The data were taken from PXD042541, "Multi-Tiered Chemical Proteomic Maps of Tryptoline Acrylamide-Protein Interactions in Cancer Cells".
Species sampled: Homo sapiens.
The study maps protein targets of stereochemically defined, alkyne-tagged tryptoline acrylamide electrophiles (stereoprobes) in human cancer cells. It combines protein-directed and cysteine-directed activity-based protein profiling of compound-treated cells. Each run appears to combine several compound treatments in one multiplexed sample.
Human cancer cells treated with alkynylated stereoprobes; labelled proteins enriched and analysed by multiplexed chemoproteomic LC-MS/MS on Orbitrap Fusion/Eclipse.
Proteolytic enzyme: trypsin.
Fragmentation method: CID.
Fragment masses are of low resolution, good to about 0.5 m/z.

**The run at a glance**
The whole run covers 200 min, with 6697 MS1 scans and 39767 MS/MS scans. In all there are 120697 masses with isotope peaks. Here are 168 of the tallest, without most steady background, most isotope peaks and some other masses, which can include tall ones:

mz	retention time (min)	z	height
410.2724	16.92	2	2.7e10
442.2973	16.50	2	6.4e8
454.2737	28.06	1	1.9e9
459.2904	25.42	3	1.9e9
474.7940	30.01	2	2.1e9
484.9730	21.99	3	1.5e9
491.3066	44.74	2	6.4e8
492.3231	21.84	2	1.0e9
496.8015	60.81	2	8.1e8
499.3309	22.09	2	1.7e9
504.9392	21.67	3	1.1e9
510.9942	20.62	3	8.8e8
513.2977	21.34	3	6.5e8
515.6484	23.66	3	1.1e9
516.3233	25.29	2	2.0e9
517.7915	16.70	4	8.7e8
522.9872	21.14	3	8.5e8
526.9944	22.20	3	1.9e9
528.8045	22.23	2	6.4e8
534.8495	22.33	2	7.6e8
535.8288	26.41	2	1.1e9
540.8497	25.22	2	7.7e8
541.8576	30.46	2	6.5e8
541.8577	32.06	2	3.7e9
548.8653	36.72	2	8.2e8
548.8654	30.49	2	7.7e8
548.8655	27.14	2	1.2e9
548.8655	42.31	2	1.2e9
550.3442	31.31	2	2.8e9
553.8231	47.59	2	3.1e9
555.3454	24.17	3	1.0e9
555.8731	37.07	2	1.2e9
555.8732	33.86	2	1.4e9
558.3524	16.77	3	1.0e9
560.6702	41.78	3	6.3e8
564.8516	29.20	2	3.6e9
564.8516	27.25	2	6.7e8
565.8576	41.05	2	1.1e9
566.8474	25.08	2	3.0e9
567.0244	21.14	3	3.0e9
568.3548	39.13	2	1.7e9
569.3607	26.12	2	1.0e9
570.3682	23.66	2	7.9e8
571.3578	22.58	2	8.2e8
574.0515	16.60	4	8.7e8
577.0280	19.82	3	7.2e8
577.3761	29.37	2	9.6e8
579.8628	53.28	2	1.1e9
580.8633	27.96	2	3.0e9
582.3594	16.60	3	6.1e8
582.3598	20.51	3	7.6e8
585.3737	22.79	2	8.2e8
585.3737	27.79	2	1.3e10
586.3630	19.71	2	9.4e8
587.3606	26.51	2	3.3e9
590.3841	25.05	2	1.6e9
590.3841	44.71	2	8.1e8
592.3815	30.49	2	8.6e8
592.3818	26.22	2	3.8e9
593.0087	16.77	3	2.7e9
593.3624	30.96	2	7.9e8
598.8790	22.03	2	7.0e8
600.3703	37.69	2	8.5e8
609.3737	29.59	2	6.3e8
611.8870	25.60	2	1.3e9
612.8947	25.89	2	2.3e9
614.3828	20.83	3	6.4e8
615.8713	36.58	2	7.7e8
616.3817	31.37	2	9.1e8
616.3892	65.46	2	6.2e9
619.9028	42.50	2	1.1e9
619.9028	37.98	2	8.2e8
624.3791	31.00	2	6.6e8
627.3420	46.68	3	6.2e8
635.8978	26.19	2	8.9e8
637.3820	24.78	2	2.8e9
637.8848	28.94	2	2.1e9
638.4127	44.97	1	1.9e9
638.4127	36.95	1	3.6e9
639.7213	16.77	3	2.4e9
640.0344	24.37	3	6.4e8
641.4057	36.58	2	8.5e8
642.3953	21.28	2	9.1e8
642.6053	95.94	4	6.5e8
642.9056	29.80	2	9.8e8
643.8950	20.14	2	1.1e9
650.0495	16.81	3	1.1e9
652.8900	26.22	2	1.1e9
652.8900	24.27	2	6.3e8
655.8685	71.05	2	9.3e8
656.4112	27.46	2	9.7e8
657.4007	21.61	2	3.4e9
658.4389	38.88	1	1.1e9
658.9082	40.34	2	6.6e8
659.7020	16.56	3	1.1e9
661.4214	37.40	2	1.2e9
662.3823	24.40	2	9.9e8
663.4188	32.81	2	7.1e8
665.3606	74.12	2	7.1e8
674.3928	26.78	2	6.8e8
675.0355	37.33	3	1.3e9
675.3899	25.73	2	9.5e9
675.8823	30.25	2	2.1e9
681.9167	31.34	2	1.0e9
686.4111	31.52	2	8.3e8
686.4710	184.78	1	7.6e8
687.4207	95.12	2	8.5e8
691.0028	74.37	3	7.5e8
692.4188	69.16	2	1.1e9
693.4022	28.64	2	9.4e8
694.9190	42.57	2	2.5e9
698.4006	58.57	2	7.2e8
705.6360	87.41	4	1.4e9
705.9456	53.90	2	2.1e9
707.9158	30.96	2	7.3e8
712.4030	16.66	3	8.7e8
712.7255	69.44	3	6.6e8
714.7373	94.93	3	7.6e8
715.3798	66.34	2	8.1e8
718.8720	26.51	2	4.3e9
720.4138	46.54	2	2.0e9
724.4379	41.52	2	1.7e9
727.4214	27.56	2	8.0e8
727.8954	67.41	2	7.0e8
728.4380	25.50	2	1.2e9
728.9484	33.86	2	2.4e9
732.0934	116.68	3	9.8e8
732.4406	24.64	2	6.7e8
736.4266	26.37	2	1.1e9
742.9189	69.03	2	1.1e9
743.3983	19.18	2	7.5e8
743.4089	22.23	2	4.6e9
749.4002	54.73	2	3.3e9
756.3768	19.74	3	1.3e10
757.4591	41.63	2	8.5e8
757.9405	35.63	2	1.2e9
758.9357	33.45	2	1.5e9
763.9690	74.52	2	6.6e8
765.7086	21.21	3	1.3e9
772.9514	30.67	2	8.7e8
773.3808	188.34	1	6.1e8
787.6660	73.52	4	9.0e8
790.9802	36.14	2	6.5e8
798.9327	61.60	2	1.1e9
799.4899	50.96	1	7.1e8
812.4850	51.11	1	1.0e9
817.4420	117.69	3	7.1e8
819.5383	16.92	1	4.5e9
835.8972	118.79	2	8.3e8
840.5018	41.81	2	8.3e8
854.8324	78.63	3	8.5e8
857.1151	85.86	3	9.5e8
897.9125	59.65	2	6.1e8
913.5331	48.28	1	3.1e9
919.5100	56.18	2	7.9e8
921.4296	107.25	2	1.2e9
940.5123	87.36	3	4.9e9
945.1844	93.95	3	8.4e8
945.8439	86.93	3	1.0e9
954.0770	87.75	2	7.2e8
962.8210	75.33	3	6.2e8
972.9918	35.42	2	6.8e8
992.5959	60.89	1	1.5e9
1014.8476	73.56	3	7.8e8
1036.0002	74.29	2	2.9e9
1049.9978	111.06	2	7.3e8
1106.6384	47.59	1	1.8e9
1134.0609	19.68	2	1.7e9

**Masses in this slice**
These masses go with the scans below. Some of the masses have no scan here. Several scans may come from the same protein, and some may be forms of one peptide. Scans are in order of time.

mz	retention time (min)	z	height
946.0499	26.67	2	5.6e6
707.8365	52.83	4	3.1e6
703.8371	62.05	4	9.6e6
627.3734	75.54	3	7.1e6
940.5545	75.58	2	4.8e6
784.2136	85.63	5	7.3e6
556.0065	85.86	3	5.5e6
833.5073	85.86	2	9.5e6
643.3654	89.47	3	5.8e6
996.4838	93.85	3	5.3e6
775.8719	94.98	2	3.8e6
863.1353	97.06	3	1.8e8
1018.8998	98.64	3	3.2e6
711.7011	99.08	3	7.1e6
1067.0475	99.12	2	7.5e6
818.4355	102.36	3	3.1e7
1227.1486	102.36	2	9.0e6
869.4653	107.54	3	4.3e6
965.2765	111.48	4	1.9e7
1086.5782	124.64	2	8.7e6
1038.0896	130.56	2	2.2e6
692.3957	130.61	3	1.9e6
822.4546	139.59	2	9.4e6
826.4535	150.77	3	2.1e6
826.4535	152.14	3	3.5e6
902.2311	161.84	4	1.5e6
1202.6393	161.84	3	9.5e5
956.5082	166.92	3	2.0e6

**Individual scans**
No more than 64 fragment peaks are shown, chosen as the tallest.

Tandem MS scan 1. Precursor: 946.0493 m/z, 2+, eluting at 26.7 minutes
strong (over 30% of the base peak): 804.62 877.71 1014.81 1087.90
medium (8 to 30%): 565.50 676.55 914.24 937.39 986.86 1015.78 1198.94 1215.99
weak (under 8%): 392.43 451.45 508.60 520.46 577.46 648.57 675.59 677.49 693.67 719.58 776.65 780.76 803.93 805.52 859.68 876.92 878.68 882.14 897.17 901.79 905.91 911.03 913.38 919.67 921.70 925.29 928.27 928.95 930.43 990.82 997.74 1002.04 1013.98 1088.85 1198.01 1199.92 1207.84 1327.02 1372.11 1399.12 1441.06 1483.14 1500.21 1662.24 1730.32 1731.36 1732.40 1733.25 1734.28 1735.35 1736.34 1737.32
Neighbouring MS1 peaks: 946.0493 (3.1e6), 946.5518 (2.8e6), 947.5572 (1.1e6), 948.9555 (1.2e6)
Peak assignments: none made
Best candidate: unknown

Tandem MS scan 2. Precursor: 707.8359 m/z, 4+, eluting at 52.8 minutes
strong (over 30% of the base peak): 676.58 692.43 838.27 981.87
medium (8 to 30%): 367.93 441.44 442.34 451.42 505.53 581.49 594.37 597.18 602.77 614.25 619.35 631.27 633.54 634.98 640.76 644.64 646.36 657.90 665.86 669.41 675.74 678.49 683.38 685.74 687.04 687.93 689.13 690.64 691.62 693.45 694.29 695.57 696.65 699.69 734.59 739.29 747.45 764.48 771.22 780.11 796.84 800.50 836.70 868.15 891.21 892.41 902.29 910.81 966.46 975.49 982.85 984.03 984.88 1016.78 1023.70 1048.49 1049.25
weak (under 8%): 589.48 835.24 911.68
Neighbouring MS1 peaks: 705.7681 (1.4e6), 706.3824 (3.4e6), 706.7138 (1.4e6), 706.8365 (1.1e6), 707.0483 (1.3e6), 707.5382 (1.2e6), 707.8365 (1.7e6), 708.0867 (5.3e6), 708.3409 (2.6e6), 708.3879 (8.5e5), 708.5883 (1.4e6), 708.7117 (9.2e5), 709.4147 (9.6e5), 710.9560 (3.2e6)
Peak assignments: y4 619.35 | y5 +Q 747.45 | b1 +[+304.2071]-H 442.34 | b3++ +YE 367.93 | b4++ +M[+15.9949] 441.44 | b5++ +Q 505.53 | b7++ +QQ 633.54 | b10++ +QFQ 835.24
Best candidate: [+304.2071]-HYEM[+15.9949]QQQQFQHLYQEWER
Assignment confidence: 99%

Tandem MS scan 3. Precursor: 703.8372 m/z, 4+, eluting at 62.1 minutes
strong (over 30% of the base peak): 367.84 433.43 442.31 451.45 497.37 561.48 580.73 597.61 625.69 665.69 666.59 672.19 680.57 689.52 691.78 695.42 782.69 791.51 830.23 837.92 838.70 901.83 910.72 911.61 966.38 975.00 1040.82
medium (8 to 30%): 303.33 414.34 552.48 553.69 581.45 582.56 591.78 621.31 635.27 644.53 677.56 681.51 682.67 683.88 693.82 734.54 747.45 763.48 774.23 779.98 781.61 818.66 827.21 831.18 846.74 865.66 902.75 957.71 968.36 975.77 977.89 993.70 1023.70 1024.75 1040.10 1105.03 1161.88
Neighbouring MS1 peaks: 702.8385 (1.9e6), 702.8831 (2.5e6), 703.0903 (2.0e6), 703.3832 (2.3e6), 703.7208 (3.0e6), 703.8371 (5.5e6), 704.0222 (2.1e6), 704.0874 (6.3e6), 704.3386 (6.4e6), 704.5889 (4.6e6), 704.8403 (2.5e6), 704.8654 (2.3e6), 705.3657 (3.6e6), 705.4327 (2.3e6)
Relative to scan 2, the neutral mass is about 15.99 Da lighter. The peaks in common include scan 2's b1, b3++ and y5. Shifted by that mass, divided by the ion's charge: that scan's b4++ to 433.43, b5++ to 497.37, b10++ to 827.21.
Peak assignments: y5 747.45 | y7 +LY 1023.70 | y11++ 782.69 | y12++ +Q 846.74 | y13++ +Q 910.72 | y15++ +MQ 1040.10 | y15+++ 693.82 | b1 +[+304.2071]-H 442.31 | b2++ +Y 303.33 | b3 +E 734.54 | b3++ 367.84 | b4++ +M 433.43 | b5++ +Q 497.37 | b6++ +Q 561.48 | b10++ 827.21 | b11+++ +H 597.61 | b12+++ +L 635.27 | a1 414.34 | b8++ or b13+++ 689.52 | y7 isotope 1024.75
Best candidate: [+304.2071]-HYEMQQQQFQHLYQEWER
Assignment confidence: 99%

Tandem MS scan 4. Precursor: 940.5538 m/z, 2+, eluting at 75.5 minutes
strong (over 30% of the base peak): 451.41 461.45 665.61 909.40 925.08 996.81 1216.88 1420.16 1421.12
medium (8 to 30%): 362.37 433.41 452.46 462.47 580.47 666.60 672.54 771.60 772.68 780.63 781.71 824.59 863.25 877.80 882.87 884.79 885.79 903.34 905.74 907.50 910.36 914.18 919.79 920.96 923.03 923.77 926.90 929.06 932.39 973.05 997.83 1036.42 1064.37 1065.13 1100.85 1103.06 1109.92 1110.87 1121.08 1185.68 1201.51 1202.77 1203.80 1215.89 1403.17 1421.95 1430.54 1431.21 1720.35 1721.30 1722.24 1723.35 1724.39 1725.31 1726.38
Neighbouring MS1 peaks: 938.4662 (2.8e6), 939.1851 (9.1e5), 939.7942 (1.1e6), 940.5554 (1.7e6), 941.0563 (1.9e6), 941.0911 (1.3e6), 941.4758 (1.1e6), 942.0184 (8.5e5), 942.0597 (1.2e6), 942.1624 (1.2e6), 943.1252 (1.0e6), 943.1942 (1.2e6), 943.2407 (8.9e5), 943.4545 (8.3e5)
Peak assignments: y1 +K[+304.2071] 451.41 | y3 +TL 665.61 | y4 +D 780.63 | y5 +E 909.40 | y6 +S 996.81 | y7 +I 1109.92 | y10 +PNV 1420.16 | b1 +[+304.2071]-G 362.37 | b2 +V 461.45 | b4 +PN 672.54 | b5 +V 771.60 | b6 +I 884.79 | b8 +SE 1100.85 | b9 +D 1215.89 | a2 or y1-H2O 433.41 | y1 isotope 452.46 | b2 isotope 462.47 | y3 isotope 666.60 | y5 isotope 910.36
Best candidate: [+304.2071]-GVPNVISEDTLK[+304.2071]
Assignment confidence: 99%

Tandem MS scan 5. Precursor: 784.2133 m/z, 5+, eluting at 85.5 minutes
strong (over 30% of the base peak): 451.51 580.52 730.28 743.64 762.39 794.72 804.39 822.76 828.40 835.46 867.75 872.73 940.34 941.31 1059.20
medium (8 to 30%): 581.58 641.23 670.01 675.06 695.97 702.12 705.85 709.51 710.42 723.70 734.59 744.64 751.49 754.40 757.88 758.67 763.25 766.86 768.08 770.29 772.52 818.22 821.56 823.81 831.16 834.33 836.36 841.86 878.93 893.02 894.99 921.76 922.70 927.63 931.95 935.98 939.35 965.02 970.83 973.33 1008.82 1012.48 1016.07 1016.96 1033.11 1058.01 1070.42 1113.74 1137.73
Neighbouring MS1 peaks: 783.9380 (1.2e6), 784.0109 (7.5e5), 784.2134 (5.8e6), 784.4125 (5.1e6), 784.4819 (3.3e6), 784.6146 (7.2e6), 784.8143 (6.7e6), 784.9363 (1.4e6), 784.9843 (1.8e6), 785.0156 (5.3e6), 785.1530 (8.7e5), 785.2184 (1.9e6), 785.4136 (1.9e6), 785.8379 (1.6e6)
Peak assignments: y1 +K[+304.2071] 451.51 | y2 +E 580.52 | y3 +Y 743.64 | y4 +E 872.73 | y11++ 1012.48 | y14+++ +HSY 804.39 | b3 +[+304.2071]-EFQ 709.51 | b4 +L 822.76 | b5 +W 1008.82 | b6 +E 1137.73 | b20+++ 1059.20 | y3 isotope 744.64 | b4 isotope 823.81
Best candidate: [+304.2071]-EFQLWEEQLHSYPHK[+304.2071]DQLQEYEK[+304.2071]
Assignment confidence: 99%

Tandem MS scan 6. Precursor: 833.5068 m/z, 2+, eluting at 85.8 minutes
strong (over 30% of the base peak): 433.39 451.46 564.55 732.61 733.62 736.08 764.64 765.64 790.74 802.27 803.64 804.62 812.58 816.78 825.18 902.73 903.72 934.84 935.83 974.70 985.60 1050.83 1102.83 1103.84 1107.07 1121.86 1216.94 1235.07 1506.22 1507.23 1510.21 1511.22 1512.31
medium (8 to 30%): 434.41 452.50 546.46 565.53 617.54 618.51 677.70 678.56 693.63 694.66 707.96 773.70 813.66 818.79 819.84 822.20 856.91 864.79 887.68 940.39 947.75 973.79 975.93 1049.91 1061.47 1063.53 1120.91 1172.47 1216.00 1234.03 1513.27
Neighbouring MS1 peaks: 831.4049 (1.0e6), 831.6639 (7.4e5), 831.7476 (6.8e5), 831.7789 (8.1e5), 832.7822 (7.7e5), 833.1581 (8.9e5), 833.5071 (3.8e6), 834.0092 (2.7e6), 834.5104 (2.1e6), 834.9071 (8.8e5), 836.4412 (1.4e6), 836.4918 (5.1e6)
Peak assignments: y1 +K[+304.2071] 451.46 | y2 +L 564.55 | y3 +E 693.63 | y4 +A 764.64 | y6 +AV 934.84 | y7 +D 1049.91 | y8 +A 1120.91 | y9 +L 1234.03 | b1 +[+304.2071]-Q 433.39 | b2 +L 546.46 | b3 +A 617.54 | b4 +D 732.61 | b5 +A 803.64 | b6 +V 902.73 | b7 +A 973.79 | b8 +E 1102.83 | b9 +L 1216.00 | y1 isotope 452.50 | y2 isotope 565.53 | b5 isotope 804.62
Best candidate: [+304.2071]-QLADAVAELK[+304.2071]
Assignment confidence: 99%

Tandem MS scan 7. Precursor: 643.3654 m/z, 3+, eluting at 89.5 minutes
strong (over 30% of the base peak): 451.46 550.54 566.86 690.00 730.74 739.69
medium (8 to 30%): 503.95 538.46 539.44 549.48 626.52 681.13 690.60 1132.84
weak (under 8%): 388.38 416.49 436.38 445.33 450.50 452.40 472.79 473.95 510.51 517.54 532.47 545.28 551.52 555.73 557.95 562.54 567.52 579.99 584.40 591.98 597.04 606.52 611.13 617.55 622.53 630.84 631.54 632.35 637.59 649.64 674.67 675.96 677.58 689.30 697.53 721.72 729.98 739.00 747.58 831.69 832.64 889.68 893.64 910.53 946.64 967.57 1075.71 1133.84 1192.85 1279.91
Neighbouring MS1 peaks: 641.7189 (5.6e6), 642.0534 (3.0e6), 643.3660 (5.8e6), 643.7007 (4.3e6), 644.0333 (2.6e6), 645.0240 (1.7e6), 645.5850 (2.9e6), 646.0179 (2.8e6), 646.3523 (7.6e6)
Peak assignments: y1 +K[+304.2071] 451.46 | y2 +V 550.54 | y3 +V 649.64 | y11++ 690.60 | b1 +[+304.2071]-M 436.38 | b2 +L 549.48 | b3 +G 606.52 | b5 +PE 832.64 | b6 +G 889.68 | b7 +G 946.64 | b7++ 473.95 | b8 +E 1075.71 | b8++ 538.46 | b9 +G 1132.84 | b9++ 566.86 | b10 +F 1279.91 | b11++ +V 690.00 | b12++ +V 739.69 | b9-H2O++ 557.95 | b11-H2O++ 681.13 | b12-H2O++ 730.74 | y1 isotope 452.40 | y2 isotope 551.52 | b9 isotope 1133.84
Best candidate: [+304.2071]-MLGPEGGEGFVVK[+304.2071]
Assignment confidence: 99%

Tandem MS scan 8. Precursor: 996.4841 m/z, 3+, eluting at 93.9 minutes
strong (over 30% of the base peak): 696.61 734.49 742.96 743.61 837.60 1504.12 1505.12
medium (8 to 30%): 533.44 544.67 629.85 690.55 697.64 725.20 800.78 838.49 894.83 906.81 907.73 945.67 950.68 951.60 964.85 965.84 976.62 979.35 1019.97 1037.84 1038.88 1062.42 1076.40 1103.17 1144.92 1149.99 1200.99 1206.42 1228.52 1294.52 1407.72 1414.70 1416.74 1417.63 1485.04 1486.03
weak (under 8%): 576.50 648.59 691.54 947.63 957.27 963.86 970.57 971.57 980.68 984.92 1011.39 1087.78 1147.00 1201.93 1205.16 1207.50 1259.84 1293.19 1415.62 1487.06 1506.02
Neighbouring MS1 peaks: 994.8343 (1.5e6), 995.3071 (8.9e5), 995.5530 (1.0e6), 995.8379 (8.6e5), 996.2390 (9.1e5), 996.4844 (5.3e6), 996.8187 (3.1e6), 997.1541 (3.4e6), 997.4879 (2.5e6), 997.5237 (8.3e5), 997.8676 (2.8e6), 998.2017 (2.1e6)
Peak assignments: y4 576.50 | y5 +N 690.55 | y6 +F 837.60 | y7 +I 950.68 | y8 +H 1087.78 | y8++ 544.67 | y9 +G 1144.92 | y12 +PEN 1485.04 | y12++ 742.96 | y13++ +D 800.78 | y15++ +ST 894.83 | y19++ 1147.00 | y20++ +Y 1228.52 | b2 +[+304.2071]-VE 533.44 | b3 +Y 696.61 | b5 +PI 906.81 | b6 +M 1037.84 | b7 +Y 1200.99 | b10 +STD 1504.12 | b15++ 1019.97 | b16++ +I 1076.40 | b17++ +F 1149.99 | a8 1259.84 | y5 isotope 691.54 | b3 isotope 697.64 | y6 isotope 838.49 | b5 isotope 907.73 | y7 isotope 951.60 | b6 isotope 1038.88 | b7 isotope 1201.93 | y12 isotope 1486.03 | b10 isotope 1505.12
Best candidate: [+304.2071]-VEYPIMYSTDPENGHIFNC[+57.0215]IQR
Assignment confidence: 99%

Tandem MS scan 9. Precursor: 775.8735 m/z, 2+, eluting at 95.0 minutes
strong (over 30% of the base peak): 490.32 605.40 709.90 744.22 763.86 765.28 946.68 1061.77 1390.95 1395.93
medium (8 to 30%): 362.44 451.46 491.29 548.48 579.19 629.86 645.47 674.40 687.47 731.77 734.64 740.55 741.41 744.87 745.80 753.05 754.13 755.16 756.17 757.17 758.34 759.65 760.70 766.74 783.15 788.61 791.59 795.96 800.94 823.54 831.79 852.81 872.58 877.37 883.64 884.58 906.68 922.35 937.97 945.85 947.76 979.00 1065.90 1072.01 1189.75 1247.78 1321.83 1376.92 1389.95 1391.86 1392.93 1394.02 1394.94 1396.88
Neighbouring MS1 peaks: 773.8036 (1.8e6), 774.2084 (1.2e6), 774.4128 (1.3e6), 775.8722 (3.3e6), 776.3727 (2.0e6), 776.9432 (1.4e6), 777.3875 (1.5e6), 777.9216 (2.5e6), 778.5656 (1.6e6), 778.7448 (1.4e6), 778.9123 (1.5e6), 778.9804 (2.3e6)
Peak assignments: y3 +WER 490.32 | y4 +D 605.40 | y6 +WD 906.68 | y8 +PW 1189.75 | b1 +[+304.2071]-G 362.44 | b3 +PW 645.47 | b4 +W 831.79 | b5 +D 946.68 | b6 +D 1061.77 | b7 +W 1247.78 | b8 +E 1376.92 | y3 isotope 491.29 | b5 isotope 947.76
Best candidate: [+304.2071]-GPWWDDWER
Assignment confidence: 75%
Other candidates: anything else (prob. 25%)

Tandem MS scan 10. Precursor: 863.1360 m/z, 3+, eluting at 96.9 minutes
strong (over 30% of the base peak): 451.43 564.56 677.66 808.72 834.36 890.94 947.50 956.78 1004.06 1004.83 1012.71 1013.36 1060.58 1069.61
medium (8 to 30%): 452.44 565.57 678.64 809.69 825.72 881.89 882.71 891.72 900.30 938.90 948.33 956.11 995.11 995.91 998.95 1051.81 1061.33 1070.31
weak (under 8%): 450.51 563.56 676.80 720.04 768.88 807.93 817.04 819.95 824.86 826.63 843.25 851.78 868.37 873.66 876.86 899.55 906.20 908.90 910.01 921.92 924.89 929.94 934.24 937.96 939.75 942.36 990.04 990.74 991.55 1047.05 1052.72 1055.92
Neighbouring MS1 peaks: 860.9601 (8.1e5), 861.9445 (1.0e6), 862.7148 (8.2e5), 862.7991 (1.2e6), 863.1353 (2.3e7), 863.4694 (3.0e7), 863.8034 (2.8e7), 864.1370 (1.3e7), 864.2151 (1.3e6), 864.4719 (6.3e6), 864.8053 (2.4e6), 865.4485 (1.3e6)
Peak assignments: none made
Best candidate: not identified

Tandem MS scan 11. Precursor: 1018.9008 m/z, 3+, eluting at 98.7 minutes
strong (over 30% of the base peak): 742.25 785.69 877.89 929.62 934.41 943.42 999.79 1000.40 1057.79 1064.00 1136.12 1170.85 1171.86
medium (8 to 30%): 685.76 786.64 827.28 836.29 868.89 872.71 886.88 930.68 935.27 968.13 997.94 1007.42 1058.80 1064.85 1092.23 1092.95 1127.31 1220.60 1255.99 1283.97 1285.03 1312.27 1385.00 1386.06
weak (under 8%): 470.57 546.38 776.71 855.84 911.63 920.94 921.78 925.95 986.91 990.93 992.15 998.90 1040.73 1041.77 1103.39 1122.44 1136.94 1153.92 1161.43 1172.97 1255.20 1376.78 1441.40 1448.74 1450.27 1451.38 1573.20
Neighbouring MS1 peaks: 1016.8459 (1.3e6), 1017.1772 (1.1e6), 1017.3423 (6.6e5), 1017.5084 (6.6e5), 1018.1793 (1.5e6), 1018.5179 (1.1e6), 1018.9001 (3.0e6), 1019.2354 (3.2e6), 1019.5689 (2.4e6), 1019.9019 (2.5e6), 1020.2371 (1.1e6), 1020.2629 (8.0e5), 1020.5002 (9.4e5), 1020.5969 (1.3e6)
Peak assignments: y4 546.38 | y7 +PAA 785.69 | y8 +S 872.71 | y9 +G 929.62 | y10 +Q 1057.79 | y11 +I 1170.85 | y12 +I 1283.97 | y13 +T 1385.00 | b3++ +[+304.2071]-K[+304.2071]SD 470.57 | b5 +IT 1153.92 | b7++ +SE 685.76 | b8++ +L 742.25 | b10++ +ST 836.29 | b11++ +T 886.88 | b12++ +I 943.42 | b13++ +I 999.79 | b14++ +Q 1064.00 | b15++ +G 1092.23 | b16++ +S 1136.12 | y9-H2O 911.63 | y10-NH3 1040.73 | b3-H2O 921.78 | b11-H2O++ 877.89 | b12-H2O++ 934.41 | b13-H2O++ 990.93 | y7 isotope 786.64 | y9 isotope 930.68 | y11 isotope 1171.86 | y12 isotope 1285.03 | y13 isotope 1386.06
Best candidate: [+304.2071]-K[+304.2071]SDITSELSTTIIQGSPAALEER
Assignment confidence: 99%

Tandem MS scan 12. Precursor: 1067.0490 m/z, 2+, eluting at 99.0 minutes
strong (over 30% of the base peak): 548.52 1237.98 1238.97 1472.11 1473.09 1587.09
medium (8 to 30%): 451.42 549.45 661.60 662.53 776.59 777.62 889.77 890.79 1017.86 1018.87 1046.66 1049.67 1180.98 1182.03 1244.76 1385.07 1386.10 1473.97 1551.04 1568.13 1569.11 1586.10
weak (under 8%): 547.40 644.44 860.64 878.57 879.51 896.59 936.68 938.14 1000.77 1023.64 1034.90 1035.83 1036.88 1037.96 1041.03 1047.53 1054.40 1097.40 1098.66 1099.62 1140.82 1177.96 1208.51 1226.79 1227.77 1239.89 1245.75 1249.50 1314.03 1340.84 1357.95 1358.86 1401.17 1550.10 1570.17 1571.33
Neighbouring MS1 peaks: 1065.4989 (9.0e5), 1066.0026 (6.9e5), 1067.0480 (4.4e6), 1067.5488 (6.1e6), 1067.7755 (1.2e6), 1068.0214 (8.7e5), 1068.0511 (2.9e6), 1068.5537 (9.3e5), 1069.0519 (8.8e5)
Peak assignments: y1 +K[+304.2071] 451.42 | y2 +P 548.52 | y3 +L 661.60 | y4 +D 776.59 | y5 +L 889.77 | y6 +Q 1017.86 | y7 +Y 1180.98 | y8 +G 1237.98 | y9 +F 1385.07 | y10 +S 1472.11 | b8 896.59 | b11 +GYQ 1244.76 | b12 +L 1357.95 | b13 +D 1473.09 | b14 +L 1586.10 | y6-NH3 1000.77 | b6-H2O 644.44 | b8-H2O 878.57 | b9-NH3 936.68 | b10-H2O 1098.66 | b11-H2O 1226.79 | b11-NH3 1227.77 | b12-NH3 1340.84 | b14-H2O 1568.13 | b14-NH3 1569.11 | y2 isotope 549.45 | y4 isotope 777.62 | y5 isotope 890.79 | y6 isotope 1018.87 | y8 isotope 1238.97 | b11 isotope 1245.75 | b13 isotope 1473.97 | b14-NH3 isotope 1570.17
Best candidate: MQDTSVSFGYQLDLPK[+304.2071]
Assignment confidence: 99%

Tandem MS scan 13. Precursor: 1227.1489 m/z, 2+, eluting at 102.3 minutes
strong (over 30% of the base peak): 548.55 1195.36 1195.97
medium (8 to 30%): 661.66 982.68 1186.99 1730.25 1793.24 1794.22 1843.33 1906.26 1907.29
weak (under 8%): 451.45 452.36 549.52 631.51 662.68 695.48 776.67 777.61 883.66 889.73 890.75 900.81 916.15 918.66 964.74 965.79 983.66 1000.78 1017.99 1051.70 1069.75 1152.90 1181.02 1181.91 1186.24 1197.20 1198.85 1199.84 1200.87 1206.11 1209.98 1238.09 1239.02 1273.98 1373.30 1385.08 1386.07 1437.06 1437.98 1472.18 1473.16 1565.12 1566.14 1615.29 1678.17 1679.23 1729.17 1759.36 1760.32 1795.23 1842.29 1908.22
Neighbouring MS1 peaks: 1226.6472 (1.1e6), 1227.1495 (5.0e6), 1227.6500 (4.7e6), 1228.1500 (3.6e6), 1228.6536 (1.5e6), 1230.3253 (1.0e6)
Relative to scan 12, the neutral mass is about 320.20 Da heavier. Shared peaks include scan 12's y1, y2, y3, y4, y5 and y9. Moved by the same mass: that scan's b14 to 1906.26.
Peak assignments: y1 +K[+304.2071] 451.45 | y2 +P 548.55 | y3 +L 661.66 | y4 +D 776.67 | y5 +L 889.73 | y9 1385.08 | b3 +[+304.2071]-M[+15.9949]QD 695.48 | b5 +TS 883.66 | b6 +V 982.68 | b7 +S 1069.75 | b14 1906.26 | y6-NH3 1000.78 | b6-H2O 964.74 | b7-H2O 1051.70 | b8-H2O 1198.85 | y2 isotope 549.52 | y3 isotope 662.68 | y4 isotope 777.61 | b6-H2O isotope 965.79 | b6 isotope 983.66 | y9 isotope 1386.07 | b14 isotope 1907.29
Best candidate: [+304.2071]-M[+15.9949]QDTSVSFGYQLDLPK[+304.2071]
Assignment confidence: 99%

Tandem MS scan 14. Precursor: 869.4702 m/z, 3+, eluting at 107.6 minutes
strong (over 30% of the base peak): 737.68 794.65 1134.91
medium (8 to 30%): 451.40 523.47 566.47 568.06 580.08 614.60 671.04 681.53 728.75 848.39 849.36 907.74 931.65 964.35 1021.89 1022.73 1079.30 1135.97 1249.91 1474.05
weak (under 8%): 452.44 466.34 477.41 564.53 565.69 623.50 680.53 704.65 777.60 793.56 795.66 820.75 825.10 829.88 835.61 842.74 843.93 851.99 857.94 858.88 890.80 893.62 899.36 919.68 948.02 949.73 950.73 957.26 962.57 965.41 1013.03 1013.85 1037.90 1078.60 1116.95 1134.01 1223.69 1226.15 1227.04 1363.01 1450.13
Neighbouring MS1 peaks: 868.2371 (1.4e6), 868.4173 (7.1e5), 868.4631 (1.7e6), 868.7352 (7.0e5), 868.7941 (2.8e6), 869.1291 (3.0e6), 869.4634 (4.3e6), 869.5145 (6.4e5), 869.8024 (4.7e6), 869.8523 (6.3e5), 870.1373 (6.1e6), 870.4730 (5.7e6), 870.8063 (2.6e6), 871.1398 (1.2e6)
Peak assignments: none made
Best candidate: unidentified

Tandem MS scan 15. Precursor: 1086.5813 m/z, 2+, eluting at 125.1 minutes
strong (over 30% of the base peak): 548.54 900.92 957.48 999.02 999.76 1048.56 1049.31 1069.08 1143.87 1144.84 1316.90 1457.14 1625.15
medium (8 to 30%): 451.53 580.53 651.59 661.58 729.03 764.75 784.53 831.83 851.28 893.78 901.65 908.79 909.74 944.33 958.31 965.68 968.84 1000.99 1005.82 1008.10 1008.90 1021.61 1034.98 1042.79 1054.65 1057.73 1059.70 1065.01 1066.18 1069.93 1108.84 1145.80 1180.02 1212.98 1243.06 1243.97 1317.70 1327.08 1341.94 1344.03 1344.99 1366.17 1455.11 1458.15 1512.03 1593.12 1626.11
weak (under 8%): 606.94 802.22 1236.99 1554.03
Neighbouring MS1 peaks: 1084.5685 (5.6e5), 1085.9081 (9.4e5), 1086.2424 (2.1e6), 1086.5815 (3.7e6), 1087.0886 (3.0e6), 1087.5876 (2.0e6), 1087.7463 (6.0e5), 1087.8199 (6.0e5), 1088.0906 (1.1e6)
Peak assignments: y1 +K[+304.2071] 451.53 | y2 +E 580.53 | y3 +A 651.59 | y6 +QEL 1021.61 | y7 +S 1108.84 | y11 1554.03 | y12++ +F 851.28
Best candidate: ITGEAFVQFASQELAEK[+304.2071]
Assignment confidence: 85%
Other candidates: anything else (prob. 15%)

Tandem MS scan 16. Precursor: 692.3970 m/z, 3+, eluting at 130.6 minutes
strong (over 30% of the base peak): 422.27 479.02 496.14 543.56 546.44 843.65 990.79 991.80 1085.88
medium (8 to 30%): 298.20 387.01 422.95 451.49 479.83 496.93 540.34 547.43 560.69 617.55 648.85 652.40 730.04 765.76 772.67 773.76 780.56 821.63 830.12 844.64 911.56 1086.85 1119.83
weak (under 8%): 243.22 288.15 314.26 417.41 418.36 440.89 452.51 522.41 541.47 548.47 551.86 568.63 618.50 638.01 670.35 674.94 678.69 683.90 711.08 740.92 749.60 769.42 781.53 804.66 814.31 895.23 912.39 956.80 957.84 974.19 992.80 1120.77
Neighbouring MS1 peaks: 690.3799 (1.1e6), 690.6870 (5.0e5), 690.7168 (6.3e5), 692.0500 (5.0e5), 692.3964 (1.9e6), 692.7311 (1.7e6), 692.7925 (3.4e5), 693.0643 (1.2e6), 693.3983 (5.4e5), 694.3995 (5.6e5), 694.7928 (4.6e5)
Peak assignments: y3 +ELR 417.41 | y5 +SL 617.55 | y6 +Y 780.56 | y8 +PI 990.79 | y8++ 496.14 | y9 +E 1119.83 | y9++ 560.69 | y11++ +AL 652.40 | y13++ +PE 765.76 | b1 +[+304.2071]-L 418.36 | b2 +Q 546.44 | b4 +PE 772.67 | b4++ 387.01 | b5 +A 843.65 | b6 +L 956.80 | b6++ 479.02 | b7 +E 1085.88 | b7++ 543.56 | b9++ +PI 648.85 | b10++ +Y 730.04 | b2 isotope 547.43 | y5 isotope 618.50 | y6 isotope 781.53 | b5 isotope 844.64 | b6 isotope 957.84 | b7 isotope 1086.85 | y9 isotope 1120.77
Best candidate: [+304.2071]-LQPEALEPIYSLELR
Assignment confidence: 99%

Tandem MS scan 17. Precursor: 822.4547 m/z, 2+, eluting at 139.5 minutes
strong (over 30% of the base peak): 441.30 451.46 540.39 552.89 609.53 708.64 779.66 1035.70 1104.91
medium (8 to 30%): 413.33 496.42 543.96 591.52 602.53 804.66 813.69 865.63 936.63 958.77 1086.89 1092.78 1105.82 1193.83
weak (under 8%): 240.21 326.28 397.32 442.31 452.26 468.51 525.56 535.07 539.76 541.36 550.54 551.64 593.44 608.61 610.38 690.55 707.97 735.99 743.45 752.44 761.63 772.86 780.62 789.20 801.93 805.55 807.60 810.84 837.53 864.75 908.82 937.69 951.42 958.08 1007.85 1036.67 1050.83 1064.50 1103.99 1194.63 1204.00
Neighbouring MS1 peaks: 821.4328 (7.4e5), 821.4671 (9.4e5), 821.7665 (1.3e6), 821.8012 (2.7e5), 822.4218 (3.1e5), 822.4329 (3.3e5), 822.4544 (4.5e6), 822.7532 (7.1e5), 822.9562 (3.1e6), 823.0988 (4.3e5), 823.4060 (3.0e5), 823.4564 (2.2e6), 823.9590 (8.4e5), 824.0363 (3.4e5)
Peak assignments: none made
Best candidate: unidentified

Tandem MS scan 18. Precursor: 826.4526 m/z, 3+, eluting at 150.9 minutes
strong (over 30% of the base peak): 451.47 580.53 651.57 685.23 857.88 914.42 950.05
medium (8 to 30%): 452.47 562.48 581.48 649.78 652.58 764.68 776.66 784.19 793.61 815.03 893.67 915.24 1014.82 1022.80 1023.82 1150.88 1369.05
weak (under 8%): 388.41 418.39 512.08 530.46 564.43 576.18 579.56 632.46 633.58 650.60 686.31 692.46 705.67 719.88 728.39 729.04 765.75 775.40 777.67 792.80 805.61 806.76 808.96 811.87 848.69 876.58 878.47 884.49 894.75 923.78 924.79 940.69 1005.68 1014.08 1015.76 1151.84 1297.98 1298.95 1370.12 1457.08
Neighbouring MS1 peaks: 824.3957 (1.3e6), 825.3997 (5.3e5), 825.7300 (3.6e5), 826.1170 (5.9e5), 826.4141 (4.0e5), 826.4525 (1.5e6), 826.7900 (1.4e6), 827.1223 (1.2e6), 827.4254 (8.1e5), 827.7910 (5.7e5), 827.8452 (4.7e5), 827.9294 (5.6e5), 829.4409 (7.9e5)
Against scan 15, this peptide measures about 305.19 Da heavier. Recurring here: that scan's y1, y2 and y3.
Peak assignments: y1 +K[+304.2071] 451.47 | y2 +E 580.53 | y3 +A 651.57 | y4 +L 764.68 | y5 +E 893.67 | b1 +[+304.2071]-I 418.39 | b4 +TGE 705.67 | b5 +A 776.66 | b6 +F 923.78 | b7 +V 1022.80 | b9++ +Q[+0.9840]F 649.78 | b10++ +A 685.23 | b13++ +SQE 857.88 | b14++ +L 914.42 | b16++ +AE 1014.08 | y2-H2O 562.48 | y3-H2O 633.58 | b12-H2O++ 784.19 | b13-H2O++ 848.69 | b15-H2O++ 940.69 | y1 isotope 452.47 | y2 isotope 581.48 | y3 isotope 652.58 | y4 isotope 765.75 | b5 isotope 777.67 | y5 isotope 894.75 | b6 isotope 924.79 | b7 isotope 1023.82
Best candidate: [+304.2071]-ITGEAFVQ[+0.9840]FASQELAEK[+304.2071]
Assignment confidence: 95%

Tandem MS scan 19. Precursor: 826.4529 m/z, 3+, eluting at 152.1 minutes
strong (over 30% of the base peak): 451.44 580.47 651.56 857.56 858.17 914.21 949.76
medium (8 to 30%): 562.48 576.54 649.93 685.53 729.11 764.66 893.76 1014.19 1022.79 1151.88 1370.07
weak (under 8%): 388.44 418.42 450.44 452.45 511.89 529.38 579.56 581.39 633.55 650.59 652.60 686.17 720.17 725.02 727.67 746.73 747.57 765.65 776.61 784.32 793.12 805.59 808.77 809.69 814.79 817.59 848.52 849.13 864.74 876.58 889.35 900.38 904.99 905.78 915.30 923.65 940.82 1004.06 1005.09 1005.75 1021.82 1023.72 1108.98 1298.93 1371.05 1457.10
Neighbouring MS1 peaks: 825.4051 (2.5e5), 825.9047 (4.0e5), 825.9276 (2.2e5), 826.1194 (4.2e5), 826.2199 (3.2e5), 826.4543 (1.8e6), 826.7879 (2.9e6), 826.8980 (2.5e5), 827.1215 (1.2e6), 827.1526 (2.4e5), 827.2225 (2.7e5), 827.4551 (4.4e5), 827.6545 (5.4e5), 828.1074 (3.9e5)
The same precursor as scan 18. Shared peaks include scan 18's b13++, b14++, b16++, y1, y2, y3, y4 and y5.
Peak assignments: y1 +K[+304.2071] 451.44 | y2 +E 580.47 | y3 +A 651.56 | y4 +L 764.66 | y5 +E 893.76 | b1 +[+304.2071]-I 418.42 | b3 +TG 576.54 | b5 +EA 776.61 | b6 +F 923.65 | b7 +V 1022.79 | b8 +Q[+0.9840] 1151.88 | b9 +F 1298.93 | b9++ 649.93 | b10 +A 1370.07 | b10++ 685.53 | b12++ +SQ 793.12 | b13++ +E 857.56 | b14++ +L 914.21 | b15++ +A 949.76 | b16++ +E 1014.19 | y2-H2O 562.48 | y3-H2O 633.55 | y4-H2O 746.73 | y1 isotope 452.45 | y2 isotope 581.39 | y3 isotope 652.60 | y4 isotope 765.65 | b7 isotope 1023.72 | b10 isotope 1371.05
Best candidate: [+304.2071]-ITGEAFVQ[+0.9840]FASQELAEK[+304.2071]
Assignment confidence: 98%

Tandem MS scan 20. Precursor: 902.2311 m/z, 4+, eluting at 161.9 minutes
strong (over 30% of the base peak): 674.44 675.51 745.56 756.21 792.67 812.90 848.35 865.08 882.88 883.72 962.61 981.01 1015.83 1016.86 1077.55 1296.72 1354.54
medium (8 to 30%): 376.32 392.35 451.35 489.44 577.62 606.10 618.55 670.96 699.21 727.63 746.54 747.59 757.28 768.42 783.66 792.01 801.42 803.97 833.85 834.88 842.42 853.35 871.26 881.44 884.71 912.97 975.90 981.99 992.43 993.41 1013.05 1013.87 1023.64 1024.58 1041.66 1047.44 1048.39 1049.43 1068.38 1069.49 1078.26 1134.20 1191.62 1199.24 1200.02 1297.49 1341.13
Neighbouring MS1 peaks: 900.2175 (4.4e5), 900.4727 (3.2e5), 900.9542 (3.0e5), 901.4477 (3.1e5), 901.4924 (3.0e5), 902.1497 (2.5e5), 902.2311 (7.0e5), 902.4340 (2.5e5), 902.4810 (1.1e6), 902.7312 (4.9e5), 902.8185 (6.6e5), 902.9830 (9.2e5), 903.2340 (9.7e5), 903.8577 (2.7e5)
Peak assignments: y1 +K[+304.2071] 451.35 | y7++ 577.62 | y8++ +G 606.10 | y9++ +W 699.21 | y12++ +AIN 848.35 | b1 +[+304.2071]-A 376.32 | b2 +L 489.44 | b5 +PQS 801.42 | b7 +VD 1015.83 | b13++ 842.42 | b16++ +VEA 992.43 | y6-NH3 1023.64 | y10++ or y17+++ 756.21
Best candidate: [+304.2071]-ALPQSVDPLDIETVEAINWGLDSYSHK[+304.2071]
Assignment confidence: 99%

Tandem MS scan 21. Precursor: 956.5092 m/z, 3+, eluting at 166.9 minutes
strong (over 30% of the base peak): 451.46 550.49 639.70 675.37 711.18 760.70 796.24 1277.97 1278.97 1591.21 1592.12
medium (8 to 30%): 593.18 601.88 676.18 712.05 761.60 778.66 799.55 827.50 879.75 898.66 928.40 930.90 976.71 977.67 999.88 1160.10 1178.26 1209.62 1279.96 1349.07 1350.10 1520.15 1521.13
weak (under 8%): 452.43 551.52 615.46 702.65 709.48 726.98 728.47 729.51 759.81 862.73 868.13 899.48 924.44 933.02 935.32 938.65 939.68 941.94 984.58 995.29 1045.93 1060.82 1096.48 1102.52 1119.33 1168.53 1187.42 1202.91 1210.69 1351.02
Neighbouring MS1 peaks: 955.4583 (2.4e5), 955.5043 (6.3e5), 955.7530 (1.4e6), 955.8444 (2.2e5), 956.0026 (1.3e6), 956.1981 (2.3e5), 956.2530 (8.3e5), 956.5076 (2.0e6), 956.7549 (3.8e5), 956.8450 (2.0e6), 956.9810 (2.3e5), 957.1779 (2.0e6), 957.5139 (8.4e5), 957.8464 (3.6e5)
Peak assignments: y1 +K[+304.2071] 451.46 | y2 +V 550.49 | y4 +DI 778.66 | y5 +T 879.75 | y8 +PDW 1277.97 | y8++ 639.70 | y9 +A 1349.07 | y9++ 675.37 | b5 976.71 | b7 +PE 1202.91 | b9++ +FA 711.18 | b10 +V 1520.15 | b11 +A 1591.21 | b11++ 796.24 | y1 isotope 452.43 | y2 isotope 551.52 | b5 isotope 977.67 | y8 isotope 1278.97 | y9 isotope 1350.10 | b10 isotope 1521.13 | b11 isotope 1592.12
Best candidate: [+304.2071]-WLEENPEFAVAPDWTDIVK[+304.2071]
Assignment confidence: 99%

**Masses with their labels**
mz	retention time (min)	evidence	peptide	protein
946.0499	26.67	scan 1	no label	-
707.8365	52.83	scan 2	[+304.2071]-HYEM[+15.9949]QQQQFQHLYQEWER	YLPM1
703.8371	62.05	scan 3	[+304.2071]-HYEMQQQQFQHLYQEWER	YLPM1
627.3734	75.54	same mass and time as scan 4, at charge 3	[+304.2071]-GVPNVISEDTLK[+304.2071]	FHIP2A
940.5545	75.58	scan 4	[+304.2071]-GVPNVISEDTLK[+304.2071]	FHIP2A
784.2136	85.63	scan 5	[+304.2071]-EFQLWEEQLHSYPHK[+304.2071]DQLQEYEK[+304.2071]	YLPM1
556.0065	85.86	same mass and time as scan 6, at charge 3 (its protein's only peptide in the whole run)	[+304.2071]-QLADAVAELK[+304.2071]	TAX1BP1 (rests on one peptide)
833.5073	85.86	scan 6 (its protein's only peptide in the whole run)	[+304.2071]-QLADAVAELK[+304.2071]	TAX1BP1 (rests on one peptide)
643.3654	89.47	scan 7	[+304.2071]-MLGPEGGEGFVVK[+304.2071]	HNRNPF
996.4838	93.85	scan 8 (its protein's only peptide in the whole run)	[+304.2071]-VEYPIMYSTDPENGHIFNC[+57.0215]IQR	MGST3 (rests on one peptide)
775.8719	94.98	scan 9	[+304.2071]-GPWWDDWER (uncertain)	YLPM1, if the peptide is right
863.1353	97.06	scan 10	no label	-
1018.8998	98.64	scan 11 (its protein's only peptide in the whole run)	[+304.2071]-K[+304.2071]SDITSELSTTIIQGSPAALEER	CEP192 (rests on one peptide)
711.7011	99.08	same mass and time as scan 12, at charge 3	MQDTSVSFGYQLDLPK[+304.2071]	TOMM40
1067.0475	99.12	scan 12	MQDTSVSFGYQLDLPK[+304.2071]	TOMM40
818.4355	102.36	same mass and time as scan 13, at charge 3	[+304.2071]-M[+15.9949]QDTSVSFGYQLDLPK[+304.2071]	TOMM40
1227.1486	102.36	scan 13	[+304.2071]-M[+15.9949]QDTSVSFGYQLDLPK[+304.2071]	TOMM40
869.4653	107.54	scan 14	no label	-
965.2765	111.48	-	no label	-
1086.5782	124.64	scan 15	ITGEAFVQFASQELAEK[+304.2071]	HNRNPF
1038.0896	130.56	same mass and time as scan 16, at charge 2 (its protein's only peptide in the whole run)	[+304.2071]-LQPEALEPIYSLELR	AP5B1 (rests on one peptide)
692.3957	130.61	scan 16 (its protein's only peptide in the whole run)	[+304.2071]-LQPEALEPIYSLELR	AP5B1 (rests on one peptide)
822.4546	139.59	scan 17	no label	-
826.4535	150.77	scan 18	[+304.2071]-ITGEAFVQ[+0.9840]FASQELAEK[+304.2071]	HNRNPF
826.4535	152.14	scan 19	[+304.2071]-ITGEAFVQ[+0.9840]FASQELAEK[+304.2071]	HNRNPF
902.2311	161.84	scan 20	[+304.2071]-ALPQSVDPLDIETVEAINWGLDSYSHK[+304.2071]	FHIP2A
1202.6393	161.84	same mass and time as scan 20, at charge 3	[+304.2071]-ALPQSVDPLDIETVEAINWGLDSYSHK[+304.2071]	FHIP2A
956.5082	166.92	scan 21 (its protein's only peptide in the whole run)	[+304.2071]-WLEENPEFAVAPDWTDIVK[+304.2071]	CHD7 (rests on one peptide)

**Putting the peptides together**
- Scans 2, 3 and 5: 2 peptides of YLP motif-containing protein 1 (YLPM1, P49750). These scans cover residues 440-480 of its 2146 residues. Scan 9 may belong here too.
- Scans 4 and 20: 2 peptides of FHF complex subunit HOOK interacting protein 2A (FHIP2A, Q5W0V3). These scans cover residues 184-195 and 319-345 of its 765 residues.
- Scans 7, 15, 18 and 19: 2 peptides of Heterogeneous nuclear ribonucleoprotein F (HNRNPF, P52597). These scans cover residues 2-14 and 151-167 of its 415 residues.